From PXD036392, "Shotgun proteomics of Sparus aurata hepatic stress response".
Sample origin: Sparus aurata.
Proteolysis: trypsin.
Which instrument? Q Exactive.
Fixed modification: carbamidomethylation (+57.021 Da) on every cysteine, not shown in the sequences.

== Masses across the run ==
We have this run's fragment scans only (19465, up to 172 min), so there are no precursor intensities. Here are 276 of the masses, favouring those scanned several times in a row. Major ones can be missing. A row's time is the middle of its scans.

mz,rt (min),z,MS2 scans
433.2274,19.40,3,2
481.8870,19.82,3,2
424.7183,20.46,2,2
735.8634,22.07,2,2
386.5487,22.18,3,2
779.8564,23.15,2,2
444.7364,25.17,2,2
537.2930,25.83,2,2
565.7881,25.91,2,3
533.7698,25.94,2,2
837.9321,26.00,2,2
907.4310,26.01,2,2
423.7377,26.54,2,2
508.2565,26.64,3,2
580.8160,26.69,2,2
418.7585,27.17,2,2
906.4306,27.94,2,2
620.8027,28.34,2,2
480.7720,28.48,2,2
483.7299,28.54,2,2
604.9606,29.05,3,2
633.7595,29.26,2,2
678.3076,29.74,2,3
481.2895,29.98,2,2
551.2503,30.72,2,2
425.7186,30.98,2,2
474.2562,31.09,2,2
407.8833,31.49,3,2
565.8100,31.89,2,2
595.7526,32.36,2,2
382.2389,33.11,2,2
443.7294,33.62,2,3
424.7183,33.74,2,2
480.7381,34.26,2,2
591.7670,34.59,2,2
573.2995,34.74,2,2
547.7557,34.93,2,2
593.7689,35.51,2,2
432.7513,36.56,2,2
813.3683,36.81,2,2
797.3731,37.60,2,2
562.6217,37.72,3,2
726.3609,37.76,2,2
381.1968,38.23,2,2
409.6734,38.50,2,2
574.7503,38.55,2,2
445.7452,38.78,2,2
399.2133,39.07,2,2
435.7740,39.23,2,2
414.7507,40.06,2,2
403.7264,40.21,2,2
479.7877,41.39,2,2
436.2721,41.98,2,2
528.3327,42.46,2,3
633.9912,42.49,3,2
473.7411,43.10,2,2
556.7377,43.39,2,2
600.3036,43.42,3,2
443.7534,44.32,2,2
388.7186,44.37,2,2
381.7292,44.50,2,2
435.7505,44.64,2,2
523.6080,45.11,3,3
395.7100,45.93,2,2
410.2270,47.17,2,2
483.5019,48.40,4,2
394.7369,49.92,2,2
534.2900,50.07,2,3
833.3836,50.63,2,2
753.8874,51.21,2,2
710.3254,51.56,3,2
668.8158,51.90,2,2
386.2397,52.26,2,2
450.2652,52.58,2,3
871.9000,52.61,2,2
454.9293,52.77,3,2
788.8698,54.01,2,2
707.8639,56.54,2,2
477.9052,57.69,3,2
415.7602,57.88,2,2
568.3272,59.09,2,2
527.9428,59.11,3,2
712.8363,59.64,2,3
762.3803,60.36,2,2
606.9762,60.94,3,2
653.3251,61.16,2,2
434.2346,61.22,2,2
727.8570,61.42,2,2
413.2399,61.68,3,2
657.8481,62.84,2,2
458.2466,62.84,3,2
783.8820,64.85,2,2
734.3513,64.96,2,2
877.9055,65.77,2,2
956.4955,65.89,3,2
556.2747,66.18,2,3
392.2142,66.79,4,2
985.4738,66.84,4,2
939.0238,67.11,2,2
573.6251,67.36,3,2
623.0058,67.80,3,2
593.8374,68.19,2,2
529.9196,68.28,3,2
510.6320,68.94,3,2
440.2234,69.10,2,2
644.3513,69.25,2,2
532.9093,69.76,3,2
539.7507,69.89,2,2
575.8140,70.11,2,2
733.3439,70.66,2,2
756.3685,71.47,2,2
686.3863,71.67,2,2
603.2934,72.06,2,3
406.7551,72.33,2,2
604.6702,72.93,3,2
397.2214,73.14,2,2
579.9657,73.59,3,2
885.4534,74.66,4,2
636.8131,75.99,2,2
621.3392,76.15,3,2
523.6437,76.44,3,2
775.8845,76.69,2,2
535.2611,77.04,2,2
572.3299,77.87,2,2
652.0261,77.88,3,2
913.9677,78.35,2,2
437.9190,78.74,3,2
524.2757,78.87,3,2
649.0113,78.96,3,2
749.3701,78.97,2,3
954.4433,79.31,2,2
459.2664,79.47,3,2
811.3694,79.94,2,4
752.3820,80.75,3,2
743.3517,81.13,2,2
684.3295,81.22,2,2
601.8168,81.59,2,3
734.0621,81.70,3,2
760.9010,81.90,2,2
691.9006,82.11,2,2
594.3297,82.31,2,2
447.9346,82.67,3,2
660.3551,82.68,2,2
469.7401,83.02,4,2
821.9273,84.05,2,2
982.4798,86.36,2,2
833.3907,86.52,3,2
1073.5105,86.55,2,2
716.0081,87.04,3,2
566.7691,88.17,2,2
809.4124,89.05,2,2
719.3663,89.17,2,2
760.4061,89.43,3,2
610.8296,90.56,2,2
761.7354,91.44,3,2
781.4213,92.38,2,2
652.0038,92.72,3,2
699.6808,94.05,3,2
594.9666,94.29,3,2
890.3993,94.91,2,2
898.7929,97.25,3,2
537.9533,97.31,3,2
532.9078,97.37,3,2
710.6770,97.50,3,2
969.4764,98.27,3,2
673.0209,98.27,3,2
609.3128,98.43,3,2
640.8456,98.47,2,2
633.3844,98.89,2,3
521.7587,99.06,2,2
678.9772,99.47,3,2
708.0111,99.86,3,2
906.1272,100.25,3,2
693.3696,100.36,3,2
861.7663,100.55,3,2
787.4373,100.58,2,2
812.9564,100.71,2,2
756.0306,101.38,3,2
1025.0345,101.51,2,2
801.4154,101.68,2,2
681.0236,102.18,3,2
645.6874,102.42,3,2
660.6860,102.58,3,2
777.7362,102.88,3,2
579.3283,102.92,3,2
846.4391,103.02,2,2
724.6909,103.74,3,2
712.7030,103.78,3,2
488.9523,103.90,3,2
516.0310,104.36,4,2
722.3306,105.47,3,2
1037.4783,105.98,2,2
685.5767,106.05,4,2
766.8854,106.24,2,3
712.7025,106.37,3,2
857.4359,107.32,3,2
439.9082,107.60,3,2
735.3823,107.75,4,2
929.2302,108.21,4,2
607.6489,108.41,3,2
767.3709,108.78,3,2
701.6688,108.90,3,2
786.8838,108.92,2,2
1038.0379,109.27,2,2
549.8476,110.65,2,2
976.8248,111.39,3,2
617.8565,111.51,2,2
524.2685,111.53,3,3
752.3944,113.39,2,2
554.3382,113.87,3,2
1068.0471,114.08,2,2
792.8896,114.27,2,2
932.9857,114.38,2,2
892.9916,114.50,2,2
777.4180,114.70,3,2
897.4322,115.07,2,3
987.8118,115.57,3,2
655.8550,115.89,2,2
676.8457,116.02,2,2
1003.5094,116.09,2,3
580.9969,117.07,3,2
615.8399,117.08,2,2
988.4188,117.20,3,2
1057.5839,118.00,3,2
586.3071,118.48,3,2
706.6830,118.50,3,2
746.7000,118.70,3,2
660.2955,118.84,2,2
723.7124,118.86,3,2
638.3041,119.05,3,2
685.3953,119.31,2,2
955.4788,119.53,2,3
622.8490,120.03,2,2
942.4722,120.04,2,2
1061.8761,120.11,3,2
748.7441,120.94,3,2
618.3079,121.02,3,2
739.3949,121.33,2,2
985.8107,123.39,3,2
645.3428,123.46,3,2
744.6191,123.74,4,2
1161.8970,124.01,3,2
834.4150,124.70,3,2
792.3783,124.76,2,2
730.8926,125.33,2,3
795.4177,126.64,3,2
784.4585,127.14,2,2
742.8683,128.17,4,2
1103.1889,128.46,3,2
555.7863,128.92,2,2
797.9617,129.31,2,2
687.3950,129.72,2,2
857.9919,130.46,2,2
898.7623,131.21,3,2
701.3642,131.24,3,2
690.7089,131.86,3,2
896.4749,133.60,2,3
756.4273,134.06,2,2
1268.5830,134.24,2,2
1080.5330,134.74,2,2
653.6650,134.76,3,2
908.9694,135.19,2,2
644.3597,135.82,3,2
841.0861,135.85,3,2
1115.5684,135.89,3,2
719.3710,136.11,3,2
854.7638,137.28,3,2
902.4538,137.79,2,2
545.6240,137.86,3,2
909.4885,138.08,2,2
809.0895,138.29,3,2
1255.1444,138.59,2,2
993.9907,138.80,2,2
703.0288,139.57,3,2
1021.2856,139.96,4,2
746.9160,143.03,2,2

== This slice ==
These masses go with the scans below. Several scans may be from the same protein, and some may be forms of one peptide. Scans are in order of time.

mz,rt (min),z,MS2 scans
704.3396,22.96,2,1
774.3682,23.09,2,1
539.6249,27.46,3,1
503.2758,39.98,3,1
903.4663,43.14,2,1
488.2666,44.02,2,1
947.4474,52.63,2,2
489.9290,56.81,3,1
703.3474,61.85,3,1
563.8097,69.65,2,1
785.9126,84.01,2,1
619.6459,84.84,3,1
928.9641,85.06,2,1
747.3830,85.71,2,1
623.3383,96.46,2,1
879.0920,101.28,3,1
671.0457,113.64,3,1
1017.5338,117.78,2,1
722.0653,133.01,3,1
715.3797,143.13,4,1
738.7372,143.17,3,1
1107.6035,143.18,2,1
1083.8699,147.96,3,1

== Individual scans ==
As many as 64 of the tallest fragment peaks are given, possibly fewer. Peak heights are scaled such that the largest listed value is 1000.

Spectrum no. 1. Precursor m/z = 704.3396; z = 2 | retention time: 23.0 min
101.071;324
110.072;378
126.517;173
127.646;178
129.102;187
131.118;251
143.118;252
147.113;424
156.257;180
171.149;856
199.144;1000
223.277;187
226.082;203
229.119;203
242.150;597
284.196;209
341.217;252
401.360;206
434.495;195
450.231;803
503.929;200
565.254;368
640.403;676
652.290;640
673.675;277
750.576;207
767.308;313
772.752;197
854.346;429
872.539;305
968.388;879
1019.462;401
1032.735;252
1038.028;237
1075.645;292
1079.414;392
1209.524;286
Best candidate: VVLQNSDSN(+0.98)STSR (confidence 98%)
Protein: Plakophilin 3b (LOC115579851, A0A671UC39)
Assignments: imm Q = 101.071 | a2 = 171.149 | b2 = 199.144 | int(LQ) = 242.150 | int(VLQ) = 341.217 | y4 = 450.231 | y5 = 565.254 | y6 = 652.290 | y7 = 767.308 | y8 = 854.346 | y9 = 968.388 | y10-NH3 = 1079.414 | y11 = 1209.524

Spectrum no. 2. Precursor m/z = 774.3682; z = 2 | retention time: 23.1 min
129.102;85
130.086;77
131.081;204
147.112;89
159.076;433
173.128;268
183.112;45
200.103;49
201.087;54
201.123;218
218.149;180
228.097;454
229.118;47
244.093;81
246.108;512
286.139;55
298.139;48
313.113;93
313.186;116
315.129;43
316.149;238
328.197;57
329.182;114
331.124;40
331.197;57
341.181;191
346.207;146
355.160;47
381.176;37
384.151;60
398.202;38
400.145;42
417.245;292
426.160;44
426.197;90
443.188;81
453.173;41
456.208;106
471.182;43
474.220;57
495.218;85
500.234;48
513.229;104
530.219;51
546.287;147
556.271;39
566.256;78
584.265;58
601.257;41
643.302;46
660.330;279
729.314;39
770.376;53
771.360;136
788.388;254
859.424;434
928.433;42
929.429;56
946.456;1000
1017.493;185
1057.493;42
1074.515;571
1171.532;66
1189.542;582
Best candidate: SASLDGASAQNEAQAK (confidence 99%)
Protein: SKICH domain-containing protein (calcoco2, A0A671WQG3)
Assignments: y1-H2O = 129.102 | y1-NH3 = 130.086 | a2 = 131.081 | y1 = 147.112 | b2 = 159.076 | int(AQ) = 200.103 | int(EA) = 201.087 | y2-NH3 = 201.123 | y2 = 218.149 | b3-H2O = 228.097 | int(LD) = 229.118 | int(NE) = 244.093 | b3 = 246.108 | int(LDG) = 286.139 | int(SLD-H2O) = 298.139 | int(NEA) = 315.129 | int(SLD) = 316.149 | y3-H2O = 328.197 | y3-NH3 = 329.182 | int(DGAS) = 331.124 | b4-H2O = 341.181 | y3 = 346.207 | y4 = 417.245 | int(AQNE) = 443.188 | b5-H2O = 456.208 | b5 = 474.220 | b6-H2O = 513.229 | y5 = 546.287 | b7-H2O = 584.265 | y6-NH3 = 643.302 | y6 = 660.330 | y7-H2O = 770.376 | y7-NH3 = 771.360 | y7 = 788.388 | y8 = 859.424 | y9-NH3 = 929.429 | y9 = 946.456 | y10 = 1017.493 | y11-NH3 = 1057.493 | y11 = 1074.515 | y12-H2O = 1171.532 | y12 = 1189.542

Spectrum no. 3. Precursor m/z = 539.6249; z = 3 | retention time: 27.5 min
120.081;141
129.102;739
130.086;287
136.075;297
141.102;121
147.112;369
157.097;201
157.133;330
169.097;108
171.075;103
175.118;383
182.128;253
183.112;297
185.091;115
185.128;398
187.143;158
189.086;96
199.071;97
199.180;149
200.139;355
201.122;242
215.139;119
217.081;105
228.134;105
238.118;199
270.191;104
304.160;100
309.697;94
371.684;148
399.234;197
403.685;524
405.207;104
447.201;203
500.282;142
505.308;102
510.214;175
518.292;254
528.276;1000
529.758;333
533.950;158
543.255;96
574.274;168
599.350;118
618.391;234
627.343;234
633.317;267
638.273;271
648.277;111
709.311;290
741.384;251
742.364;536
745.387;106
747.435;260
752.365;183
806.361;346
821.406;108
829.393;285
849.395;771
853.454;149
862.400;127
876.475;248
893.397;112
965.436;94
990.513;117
Best candidate: RLEEVNEELRTTK (confidence 99%)
Protein: Ribosome binding protein 1a (RRBP1, A0A671YV38)
Assignments: y1-H2O = 129.102 | y1-NH3 = 130.086 | y1 = 147.112 | b2 = 270.191 | y5^2+ = 309.697 | b3 = 399.234 | a4 = 500.282 | y4 = 505.308 | b4 = 528.276 | parent-NH3^3+ = 533.950 | a5 = 599.350 | y5 = 618.391 | b5 = 627.343 | b6 = 741.384 | y6 = 747.435 | y7 = 876.475 | y8 = 990.513
Looks chimeric with: QVSEDLTER (2+, m/z 538.76): y1 = 175.118 | b2 = 228.134 | y2 = 304.160 | y3 = 405.207 | y4 = 518.292 | y5 = 633.317 | y7 = 849.395

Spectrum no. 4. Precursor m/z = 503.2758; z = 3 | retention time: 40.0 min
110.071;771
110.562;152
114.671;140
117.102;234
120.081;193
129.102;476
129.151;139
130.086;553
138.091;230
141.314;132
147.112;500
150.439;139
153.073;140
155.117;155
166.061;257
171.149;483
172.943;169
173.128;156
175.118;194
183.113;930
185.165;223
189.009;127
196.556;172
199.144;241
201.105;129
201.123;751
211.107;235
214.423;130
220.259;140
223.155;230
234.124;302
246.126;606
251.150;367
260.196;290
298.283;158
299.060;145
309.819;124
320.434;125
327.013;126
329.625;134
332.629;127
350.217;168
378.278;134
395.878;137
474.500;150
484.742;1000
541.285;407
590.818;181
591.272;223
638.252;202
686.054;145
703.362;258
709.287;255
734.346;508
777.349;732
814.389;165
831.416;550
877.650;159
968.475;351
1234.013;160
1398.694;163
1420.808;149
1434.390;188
Best candidate: EVVVIHQDQEALK (confidence 99%)
Protein: Isoleucine--tRNA ligase, cytoplasmic (IARS1, A0A671U5C9)
Assignments: imm H = 110.071 | y1-H2O = 129.102 | y1-NH3 = 130.086 | y1 = 147.112 | a2 = 201.123 | b2-H2O = 211.107 | y2 = 260.196 | int(VIH) = 350.217 | y8^2+ = 484.742 | y9^2+ = 541.285 | y10^2+ = 590.818 | y6 = 703.362 | y7-NH3 = 814.389 | y7 = 831.416 | y8 = 968.475

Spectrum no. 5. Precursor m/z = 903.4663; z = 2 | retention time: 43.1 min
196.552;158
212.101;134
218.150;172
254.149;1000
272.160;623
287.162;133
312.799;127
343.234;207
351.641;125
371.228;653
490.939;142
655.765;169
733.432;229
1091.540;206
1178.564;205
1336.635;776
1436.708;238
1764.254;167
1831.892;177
Best candidate: ATVVVGTSGDTGGSAIQSAK (confidence 90%)
Protein: Threonine synthase-like 2 (THNSL2, A0A671Y9U6)
Assignments: y2 = 218.150 | b3-H2O = 254.149 | b3 = 272.160 | a4 = 343.234 | b4 = 371.228 | y12 = 1091.540 | y13 = 1178.564 | y15 = 1336.635

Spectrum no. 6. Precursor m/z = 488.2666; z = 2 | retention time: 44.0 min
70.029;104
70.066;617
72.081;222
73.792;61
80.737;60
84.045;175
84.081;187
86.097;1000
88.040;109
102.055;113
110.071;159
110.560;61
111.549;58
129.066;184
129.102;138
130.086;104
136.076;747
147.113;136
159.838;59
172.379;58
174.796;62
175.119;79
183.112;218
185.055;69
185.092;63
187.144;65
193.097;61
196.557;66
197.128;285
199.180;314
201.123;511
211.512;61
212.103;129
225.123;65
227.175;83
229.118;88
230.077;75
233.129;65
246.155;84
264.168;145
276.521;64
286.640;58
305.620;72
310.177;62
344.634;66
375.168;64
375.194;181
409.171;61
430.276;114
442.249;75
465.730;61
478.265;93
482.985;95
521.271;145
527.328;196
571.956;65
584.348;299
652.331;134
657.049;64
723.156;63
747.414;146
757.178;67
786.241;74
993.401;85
Best candidate: EVYGPALAR (confidence 99%)
Protein: Alpha-aminoadipic semialdehyde synthase, mitochondrial (AASS, A0A671V066)
Assignments: imm P = 70.066 | imm V = 72.081 | imm E-H2O = 84.045 | imm L/I = 86.097 | a1 = 102.055 | imm Y = 136.076 | y1 = 175.119 | a2 = 201.123 | b2 = 229.118 | y2 = 246.155 | y5^2+ = 264.168 | y4 = 430.276 | y5 = 527.328 | y6 = 584.348 | y7 = 747.414

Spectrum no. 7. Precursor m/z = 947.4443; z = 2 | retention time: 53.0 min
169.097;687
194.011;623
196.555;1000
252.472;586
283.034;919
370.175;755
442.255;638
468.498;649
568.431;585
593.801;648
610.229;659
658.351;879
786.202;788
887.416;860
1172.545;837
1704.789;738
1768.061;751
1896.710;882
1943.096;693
Best candidate: unassigned

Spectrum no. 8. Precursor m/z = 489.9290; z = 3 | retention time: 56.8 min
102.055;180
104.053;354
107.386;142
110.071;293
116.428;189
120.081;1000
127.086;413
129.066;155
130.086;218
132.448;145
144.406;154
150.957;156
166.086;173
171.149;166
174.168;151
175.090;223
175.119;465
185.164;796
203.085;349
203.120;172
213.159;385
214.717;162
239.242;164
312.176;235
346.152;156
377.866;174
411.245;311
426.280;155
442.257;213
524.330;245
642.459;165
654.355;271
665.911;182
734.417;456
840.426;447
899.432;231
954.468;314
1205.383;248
Best candidate: LVAMVNSNDIVHR (confidence 99%)
Protein: Threonine synthase-like 2 (THNSL2, A0A671Y9U6)
Assignments: imm M = 104.053 | imm H = 110.071 | y1 = 175.119 | a2 = 185.164 | b2 = 213.159 | y2 = 312.176 | y3 = 411.245 | y4 = 524.330 | y7 = 840.426 | y8 = 954.468

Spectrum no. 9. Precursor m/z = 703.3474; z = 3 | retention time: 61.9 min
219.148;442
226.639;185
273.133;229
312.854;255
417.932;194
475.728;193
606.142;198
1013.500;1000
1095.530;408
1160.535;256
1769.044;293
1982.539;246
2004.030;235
Best candidate: NWLRDPNAQPGDAGEQAIR (confidence 60%) / something else (confidence 40%)
Protein: Vinculin (VCL, A0A671YIS2), if the peptide is right
Assignments: a2 = 273.133 | b8-NH3^2+ = 475.728 | y10 = 1013.500 | b9 = 1095.530

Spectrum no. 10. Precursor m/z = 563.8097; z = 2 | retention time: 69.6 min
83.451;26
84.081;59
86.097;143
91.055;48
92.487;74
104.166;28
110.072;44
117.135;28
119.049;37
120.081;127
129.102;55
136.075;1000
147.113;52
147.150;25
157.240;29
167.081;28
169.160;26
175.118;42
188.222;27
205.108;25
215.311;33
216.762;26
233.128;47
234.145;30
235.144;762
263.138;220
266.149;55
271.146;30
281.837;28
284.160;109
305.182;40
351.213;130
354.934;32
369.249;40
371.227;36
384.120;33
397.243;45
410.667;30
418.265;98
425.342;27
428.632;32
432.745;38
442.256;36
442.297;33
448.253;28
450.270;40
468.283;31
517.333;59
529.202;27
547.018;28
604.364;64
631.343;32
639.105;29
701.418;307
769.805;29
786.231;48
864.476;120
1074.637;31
Best candidate: YVYPSVLASK (confidence 99%)
Protein: Biotinidase (BTD, A0A671TH32)
Assignments: imm K-NH3 = 84.081 | imm L/I = 86.097 | y1-H2O = 129.102 | imm Y = 136.075 | y1 = 147.113 | y2 = 234.145 | a2 = 235.144 | b2 = 263.138 | int(PSV-H2O) = 266.149 | int(PSV) = 284.160 | y3 = 305.182 | y7^2+ = 351.213 | int(SVLA) = 371.227 | int(PSVL) = 397.243 | y4 = 418.265 | y8^2+ = 432.745 | int(PSVLA) = 468.283 | y5 = 517.333 | y6 = 604.364 | y7 = 701.418 | y8 = 864.476

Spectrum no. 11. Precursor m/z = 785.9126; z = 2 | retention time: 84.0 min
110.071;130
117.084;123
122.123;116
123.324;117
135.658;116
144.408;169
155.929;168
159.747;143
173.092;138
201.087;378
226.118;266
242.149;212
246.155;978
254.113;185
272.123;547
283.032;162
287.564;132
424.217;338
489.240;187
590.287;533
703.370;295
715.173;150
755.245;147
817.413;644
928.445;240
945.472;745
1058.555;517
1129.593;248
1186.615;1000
Best candidate: EAAIGALQNITAGDAR (confidence 99%)
Protein: Plakophilin 3b (LOC115579851, A0A671UC39)
Assignments: a2 = 173.092 | b2 = 201.087 | int(LQ) = 242.149 | y2 = 246.155 | b3-H2O = 254.113 | b3 = 272.123 | b5-H2O = 424.217 | y5 = 489.240 | y6 = 590.287 | y7 = 703.370 | y8 = 817.413 | y9-NH3 = 928.445 | y9 = 945.472 | y10 = 1058.555 | y11 = 1129.593 | y12 = 1186.615

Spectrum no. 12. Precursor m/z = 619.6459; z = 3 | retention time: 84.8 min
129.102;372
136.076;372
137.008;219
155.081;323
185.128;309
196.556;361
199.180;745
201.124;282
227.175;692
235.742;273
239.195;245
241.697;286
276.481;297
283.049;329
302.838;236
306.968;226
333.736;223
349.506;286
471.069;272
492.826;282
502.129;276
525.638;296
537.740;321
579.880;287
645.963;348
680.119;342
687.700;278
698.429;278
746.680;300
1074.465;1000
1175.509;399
Best candidate: ILLENVTPGMEHNFDK (confidence 60%) / something else (confidence 40%)
Protein: Metalloendopeptidase (LOC115586110, A0A671XG76), if the peptide is right
Assignments: y1-H2O = 129.102 | a2 = 199.180 | b2 = 227.175 | y9^2+ = 537.740 | y9 = 1074.465 | y10 = 1175.509

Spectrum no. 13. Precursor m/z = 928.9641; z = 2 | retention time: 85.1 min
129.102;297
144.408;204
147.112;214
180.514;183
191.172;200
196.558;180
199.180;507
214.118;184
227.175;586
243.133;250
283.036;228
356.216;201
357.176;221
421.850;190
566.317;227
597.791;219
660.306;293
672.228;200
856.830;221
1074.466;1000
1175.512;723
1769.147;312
Best candidate: ILLENVTPGMEHNFDK (confidence 90%)
Protein: Metalloendopeptidase (LOC115586110, A0A671XG76)
Assignments: y1-H2O = 129.102 | y1 = 147.112 | a2 = 199.180 | int(NV) = 214.118 | b2 = 227.175 | int(LE) = 243.133 | int(LLE) = 356.216 | int(LEN) = 357.176 | b5-NH3 = 566.317 | y5 = 660.306 | y9 = 1074.466 | y10 = 1175.512

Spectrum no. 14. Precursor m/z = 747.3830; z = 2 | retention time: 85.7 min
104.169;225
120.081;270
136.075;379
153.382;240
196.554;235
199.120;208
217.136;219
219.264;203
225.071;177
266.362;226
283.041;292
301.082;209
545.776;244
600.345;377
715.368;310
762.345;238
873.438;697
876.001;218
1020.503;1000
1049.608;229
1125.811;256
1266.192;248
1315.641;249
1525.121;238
Best candidate: VSSSIFGTN(+0.98)NTPLR (confidence 85%) / something else (confidence 15%)
Protein: Isoleucine--tRNA ligase, cytoplasmic (IARS1, A0A671U5C9)
Assignments: imm F = 120.081 | y5 = 600.345 | y6 = 715.368 | y8 = 873.438 | y9 = 1020.503

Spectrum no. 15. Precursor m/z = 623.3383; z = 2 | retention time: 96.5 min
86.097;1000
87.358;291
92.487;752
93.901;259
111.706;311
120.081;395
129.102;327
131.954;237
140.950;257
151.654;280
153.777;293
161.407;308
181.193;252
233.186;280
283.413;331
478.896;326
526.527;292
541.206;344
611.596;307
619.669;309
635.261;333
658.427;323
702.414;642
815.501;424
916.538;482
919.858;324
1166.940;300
Best candidate: EAETLLETIAR (confidence 90%)
Protein: Solute carrier family 22 member 16 (slc22a16, A0A671X3F6)
Assignments: imm L/I = 86.097 | y6 = 702.414 | y7 = 815.501 | y8 = 916.538

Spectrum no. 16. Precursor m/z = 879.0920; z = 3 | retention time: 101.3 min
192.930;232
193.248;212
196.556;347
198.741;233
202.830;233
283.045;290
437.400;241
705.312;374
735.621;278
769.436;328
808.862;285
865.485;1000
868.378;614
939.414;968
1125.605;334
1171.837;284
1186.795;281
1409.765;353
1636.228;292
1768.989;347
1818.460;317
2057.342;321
Best candidate: NIVRLPGDPYLEDDVAYNSEAER (confidence 60%) / something else (confidence 40%)
Protein: Metalloendopeptidase (LOC115586110, A0A671XG76), if the peptide is right
Assignments: y6 = 705.312 | b8 = 865.485 | y7 = 868.378 | y8 = 939.414 | b10 = 1125.605

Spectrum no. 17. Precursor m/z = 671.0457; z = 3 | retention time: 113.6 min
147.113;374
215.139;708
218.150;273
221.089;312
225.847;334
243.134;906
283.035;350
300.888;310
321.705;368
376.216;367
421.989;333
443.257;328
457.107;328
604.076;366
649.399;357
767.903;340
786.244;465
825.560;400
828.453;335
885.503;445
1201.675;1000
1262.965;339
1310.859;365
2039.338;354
Best candidate: LELVAFHPTSSGLLAVGATK (confidence 85%) / something else (confidence 15%)
Protein: Coronin (CORO7, A0A671YCA1)
Assignments: y1 = 147.113 | a2 = 215.139 | b2 = 243.134 | y4 = 376.216 | y17^2+ = 828.453 | y13 = 1201.675

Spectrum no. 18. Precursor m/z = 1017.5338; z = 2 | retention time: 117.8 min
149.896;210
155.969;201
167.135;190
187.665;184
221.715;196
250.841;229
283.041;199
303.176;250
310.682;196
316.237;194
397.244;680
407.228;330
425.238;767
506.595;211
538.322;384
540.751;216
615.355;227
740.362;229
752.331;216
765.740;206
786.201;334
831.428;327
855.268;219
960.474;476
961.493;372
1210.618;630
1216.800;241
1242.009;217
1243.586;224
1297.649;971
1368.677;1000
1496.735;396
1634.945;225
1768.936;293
Best candidate: (-17.03)-QLSLLQASHLESEQALQR (confidence 99%)
Protein: Ribosome binding protein 1a (RRBP1, A0A671YV38)
Assignments: y2 = 303.176 | a4 = 397.244 | b4-H2O = 407.228 | b4 = 425.238 | b5 = 538.322 | y5 = 615.355 | y13-NH3^2+ = 740.362 | y7 = 831.428 | y8 = 960.474 | b9 = 961.493 | y10 = 1210.618 | y11 = 1297.649 | y12 = 1368.677 | y13 = 1496.735

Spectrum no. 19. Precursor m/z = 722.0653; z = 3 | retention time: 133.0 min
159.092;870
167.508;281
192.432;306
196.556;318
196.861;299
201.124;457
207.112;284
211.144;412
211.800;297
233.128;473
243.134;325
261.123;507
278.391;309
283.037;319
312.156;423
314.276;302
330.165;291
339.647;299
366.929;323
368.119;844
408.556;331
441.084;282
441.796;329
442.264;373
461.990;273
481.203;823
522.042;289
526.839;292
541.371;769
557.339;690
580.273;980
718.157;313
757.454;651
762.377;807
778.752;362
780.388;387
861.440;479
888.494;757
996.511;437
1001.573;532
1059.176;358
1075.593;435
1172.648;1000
Best candidate: DHDLVISVLPYSFHPLIAK (confidence 90%)
Protein: Alpha-aminoadipic semialdehyde synthase, mitochondrial (AASS, A0A671V066)
Assignments: y2-NH3 = 201.124 | b3 = 368.119 | b4 = 481.203 | y5 = 541.371 | b5 = 580.273 | b7-H2O = 762.377 | b7 = 780.388 | b8-H2O = 861.440 | y9 = 1075.593 | y10 = 1172.648

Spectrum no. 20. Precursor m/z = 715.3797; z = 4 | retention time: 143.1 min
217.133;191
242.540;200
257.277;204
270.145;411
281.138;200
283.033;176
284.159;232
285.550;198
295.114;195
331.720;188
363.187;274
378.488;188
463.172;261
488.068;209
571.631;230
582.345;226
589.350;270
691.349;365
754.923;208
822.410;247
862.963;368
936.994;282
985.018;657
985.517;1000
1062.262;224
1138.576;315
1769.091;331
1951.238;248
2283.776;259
Best candidate: ALVSTISSMPFSEAEAHRLIEILSEK (confidence 60%) / something else (confidence 40%)
Protein: Ribosome binding protein 1a (RRBP1, A0A671YV38), if the peptide is right
Assignments: y3 = 363.187 | y5 = 589.350 | y13^2+ = 754.923 | y15^2+ = 862.963 | y17^2+ = 985.018 | y17^2+ 13C = 985.517

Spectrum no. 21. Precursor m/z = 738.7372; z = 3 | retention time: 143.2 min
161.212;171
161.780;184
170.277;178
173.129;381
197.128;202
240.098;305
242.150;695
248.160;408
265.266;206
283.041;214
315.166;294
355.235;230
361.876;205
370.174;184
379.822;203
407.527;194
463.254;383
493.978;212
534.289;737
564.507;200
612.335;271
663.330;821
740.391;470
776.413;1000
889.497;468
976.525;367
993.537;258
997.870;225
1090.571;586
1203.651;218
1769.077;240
Best candidate: IQLEQQLASINSLLEASQTK (confidence 99%)
Protein: Ribosome binding protein 1a (RRBP1, A0A671YV38)
Assignments: b2 = 242.150 | y2 = 248.160 | int(SIN) = 315.166 | b3 = 355.235 | y4 = 463.254 | y5 = 534.289 | b5 = 612.335 | y6 = 663.330 | b6 = 740.391 | y7 = 776.413 | y8 = 889.497 | y9 = 976.525 | b9-H2O = 993.537 | y10 = 1090.571 | y11 = 1203.651

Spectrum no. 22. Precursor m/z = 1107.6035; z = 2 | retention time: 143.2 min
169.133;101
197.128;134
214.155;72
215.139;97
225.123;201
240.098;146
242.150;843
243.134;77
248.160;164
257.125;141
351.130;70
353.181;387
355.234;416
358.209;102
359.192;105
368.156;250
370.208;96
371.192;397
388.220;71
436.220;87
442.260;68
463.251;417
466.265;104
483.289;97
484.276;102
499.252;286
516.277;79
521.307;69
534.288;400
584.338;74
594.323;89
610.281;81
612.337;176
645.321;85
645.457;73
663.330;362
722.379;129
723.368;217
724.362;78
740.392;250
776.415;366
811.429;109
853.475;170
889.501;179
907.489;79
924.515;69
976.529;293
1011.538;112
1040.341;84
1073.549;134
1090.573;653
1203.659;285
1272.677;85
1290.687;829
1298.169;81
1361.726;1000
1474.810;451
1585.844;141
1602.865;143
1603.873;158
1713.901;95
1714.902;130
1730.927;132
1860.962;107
The same neutral mass as scan 21, at another charge and at about the same time. Shared peaks include that scan's y4, y5, y6, y7, y8, y9, y10 and y11.
Best candidate: IQLEQQLASINSLLEASQTK (confidence 99%)
Protein: Ribosome binding protein 1a (RRBP1, A0A671YV38)
Assignments: a2 = 214.155 | int(LE-CO) = 215.139 | b2-NH3 = 225.123 | b2 = 242.150 | int(LE) = 243.134 | y2 = 248.160 | int(QQ) = 257.125 | int(QLE-H2O) = 353.181 | b3 = 355.234 | y3-H2O = 358.209 | y3-NH3 = 359.192 | int(QQL) = 370.208 | int(QLE) = 371.192 | y4 = 463.251 | b4-H2O = 466.265 | b4 = 484.276 | int(QLEQ) = 499.252 | y5-H2O = 516.277 | y5 = 534.288 | a5 = 584.338 | b5-H2O = 594.323 | b5 = 612.337 | y6-H2O = 645.321 | y6 = 663.330 | b6-H2O = 722.379 | b6-NH3 = 723.368 | b6 = 740.392 | y7 = 776.415 | b7 = 853.475 | y8 = 889.501 | b8-NH3 = 907.489 | b8 = 924.515 | y9 = 976.529 | b9 = 1011.538 | y10-NH3 = 1073.549 | y10 = 1090.573 | y11 = 1203.659 | y12-H2O = 1272.677 | y12 = 1290.687 | y13 = 1361.726 | y14 = 1474.810 | y15-NH3 = 1585.844 | y15 = 1602.865 | y15 13C = 1603.873 | y16-NH3 = 1713.901 | y16-NH3 13C = 1714.902 | y16 = 1730.927

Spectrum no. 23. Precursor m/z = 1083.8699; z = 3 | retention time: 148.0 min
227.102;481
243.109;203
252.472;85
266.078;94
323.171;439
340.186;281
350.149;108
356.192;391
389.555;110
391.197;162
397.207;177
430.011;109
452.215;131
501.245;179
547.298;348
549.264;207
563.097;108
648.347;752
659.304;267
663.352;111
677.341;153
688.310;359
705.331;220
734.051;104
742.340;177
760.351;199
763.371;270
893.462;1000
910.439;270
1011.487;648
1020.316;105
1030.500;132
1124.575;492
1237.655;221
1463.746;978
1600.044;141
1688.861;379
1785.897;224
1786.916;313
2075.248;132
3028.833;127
Best candidate: QNLYWPEVAFDTPPQPEIITFDTPFAGR (confidence 99%)
Protein: Biotinidase (BTD, A0A671TH32)
Assignments: int(PE) = 227.102 | b2 = 243.109 | int(PPQ) = 323.171 | int(PEI) = 340.186 | int(YW) = 350.149 | b3 = 356.192 | int(NLY) = 391.197 | int(PEVA) = 397.207 | int(PQPE) = 452.215 | b4-H2O = 501.245 | y5 = 547.298 | int(PPQPE) = 549.264 | y6 = 648.347 | int(PEVAFD) = 659.304 | a5 = 677.341 | b5-NH3 = 688.310 | b5 = 705.331 | y7 = 763.371 | y16^2+ = 893.462 | y8 = 910.439 | y9 = 1011.487 | b8 = 1030.500 | y10 = 1124.575 | y11 = 1237.655 | y13 = 1463.746 | y15 = 1688.861

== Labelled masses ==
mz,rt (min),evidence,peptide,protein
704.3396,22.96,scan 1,VVLQNSDSN(+0.98)STSR,Plakophilin 3b (A0A671UC39)
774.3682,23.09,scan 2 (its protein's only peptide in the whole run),SASLDGASAQNEAQAK,calcoco2 (rests on one peptide)
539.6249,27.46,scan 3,RLEEVNEELRTTK,RRBP1
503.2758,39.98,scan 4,EVVVIHQDQEALK,IARS1
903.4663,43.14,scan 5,ATVVVGTSGDTGGSAIQSAK,THNSL2
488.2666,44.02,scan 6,EVYGPALAR,AASS
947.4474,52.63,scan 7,no label,-
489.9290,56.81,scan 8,LVAMVNSNDIVHR,THNSL2
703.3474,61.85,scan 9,NWLRDPNAQPGDAGEQAIR (uncertain),"VCL, if the peptide is right"
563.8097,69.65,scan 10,YVYPSVLASK,BTD
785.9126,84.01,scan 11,EAAIGALQNITAGDAR,Plakophilin 3b (A0A671UC39)
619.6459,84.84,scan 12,ILLENVTPGMEHNFDK (uncertain),"Metalloendopeptidase (A0A671XG76), if the peptide is right"
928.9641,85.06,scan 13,ILLENVTPGMEHNFDK,Metalloendopeptidase (A0A671XG76)
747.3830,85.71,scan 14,VSSSIFGTN(+0.98)NTPLR,IARS1
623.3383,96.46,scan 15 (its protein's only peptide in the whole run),EAETLLETIAR,slc22a16 (rests on one peptide)
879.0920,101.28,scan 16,NIVRLPGDPYLEDDVAYNSEAER (uncertain),"Metalloendopeptidase (A0A671XG76), if the peptide is right"
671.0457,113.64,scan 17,LELVAFHPTSSGLLAVGATK,CORO7
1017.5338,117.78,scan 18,(-17.03)-QLSLLQASHLESEQALQR,RRBP1
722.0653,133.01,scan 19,DHDLVISVLPYSFHPLIAK,AASS
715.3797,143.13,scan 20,ALVSTISSMPFSEAEAHRLIEILSEK (uncertain),"RRBP1, if the peptide is right"
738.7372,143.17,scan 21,IQLEQQLASINSLLEASQTK,RRBP1
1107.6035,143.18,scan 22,IQLEQQLASINSLLEASQTK,RRBP1
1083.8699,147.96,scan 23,QNLYWPEVAFDTPPQPEIITFDTPFAGR,BTD

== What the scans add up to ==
- Scans 1 and 11: 2 peptides of Plakophilin 3b (LOC115579851, A0A671UC39). These scans cover residues 592-620 of its 779 residues.
- Scans 3, 18, 21 and 22: 3 peptides of Ribosome binding protein 1a (RRBP1, A0A671YV38). These scans cover residues 530-560 and 609-628 of its 1092 residues. Scan 20 may belong here too.
- Scans 4 and 14: 2 peptides of Isoleucine--tRNA ligase, cytoplasmic (IARS1, A0A671U5C9). These scans cover residues 875-887 and 1148-1161 of its 1294 residues.
- Scans 5 and 8: 2 peptides of Threonine synthase-like 2 (THNSL2, A0A671Y9U6). These scans cover residues 135-154 and 284-296 of its 488 residues.
- Scans 6 and 19: 2 peptides of Alpha-aminoadipic semialdehyde synthase, mitochondrial (AASS, A0A671V066). These scans cover residues 550-568 and 906-914 of its 930 residues.
- Scans 10 and 23: 2 peptides of Biotinidase (BTD, A0A671TH32). These scans cover residues 131-158 and 408-417 of its 460 residues.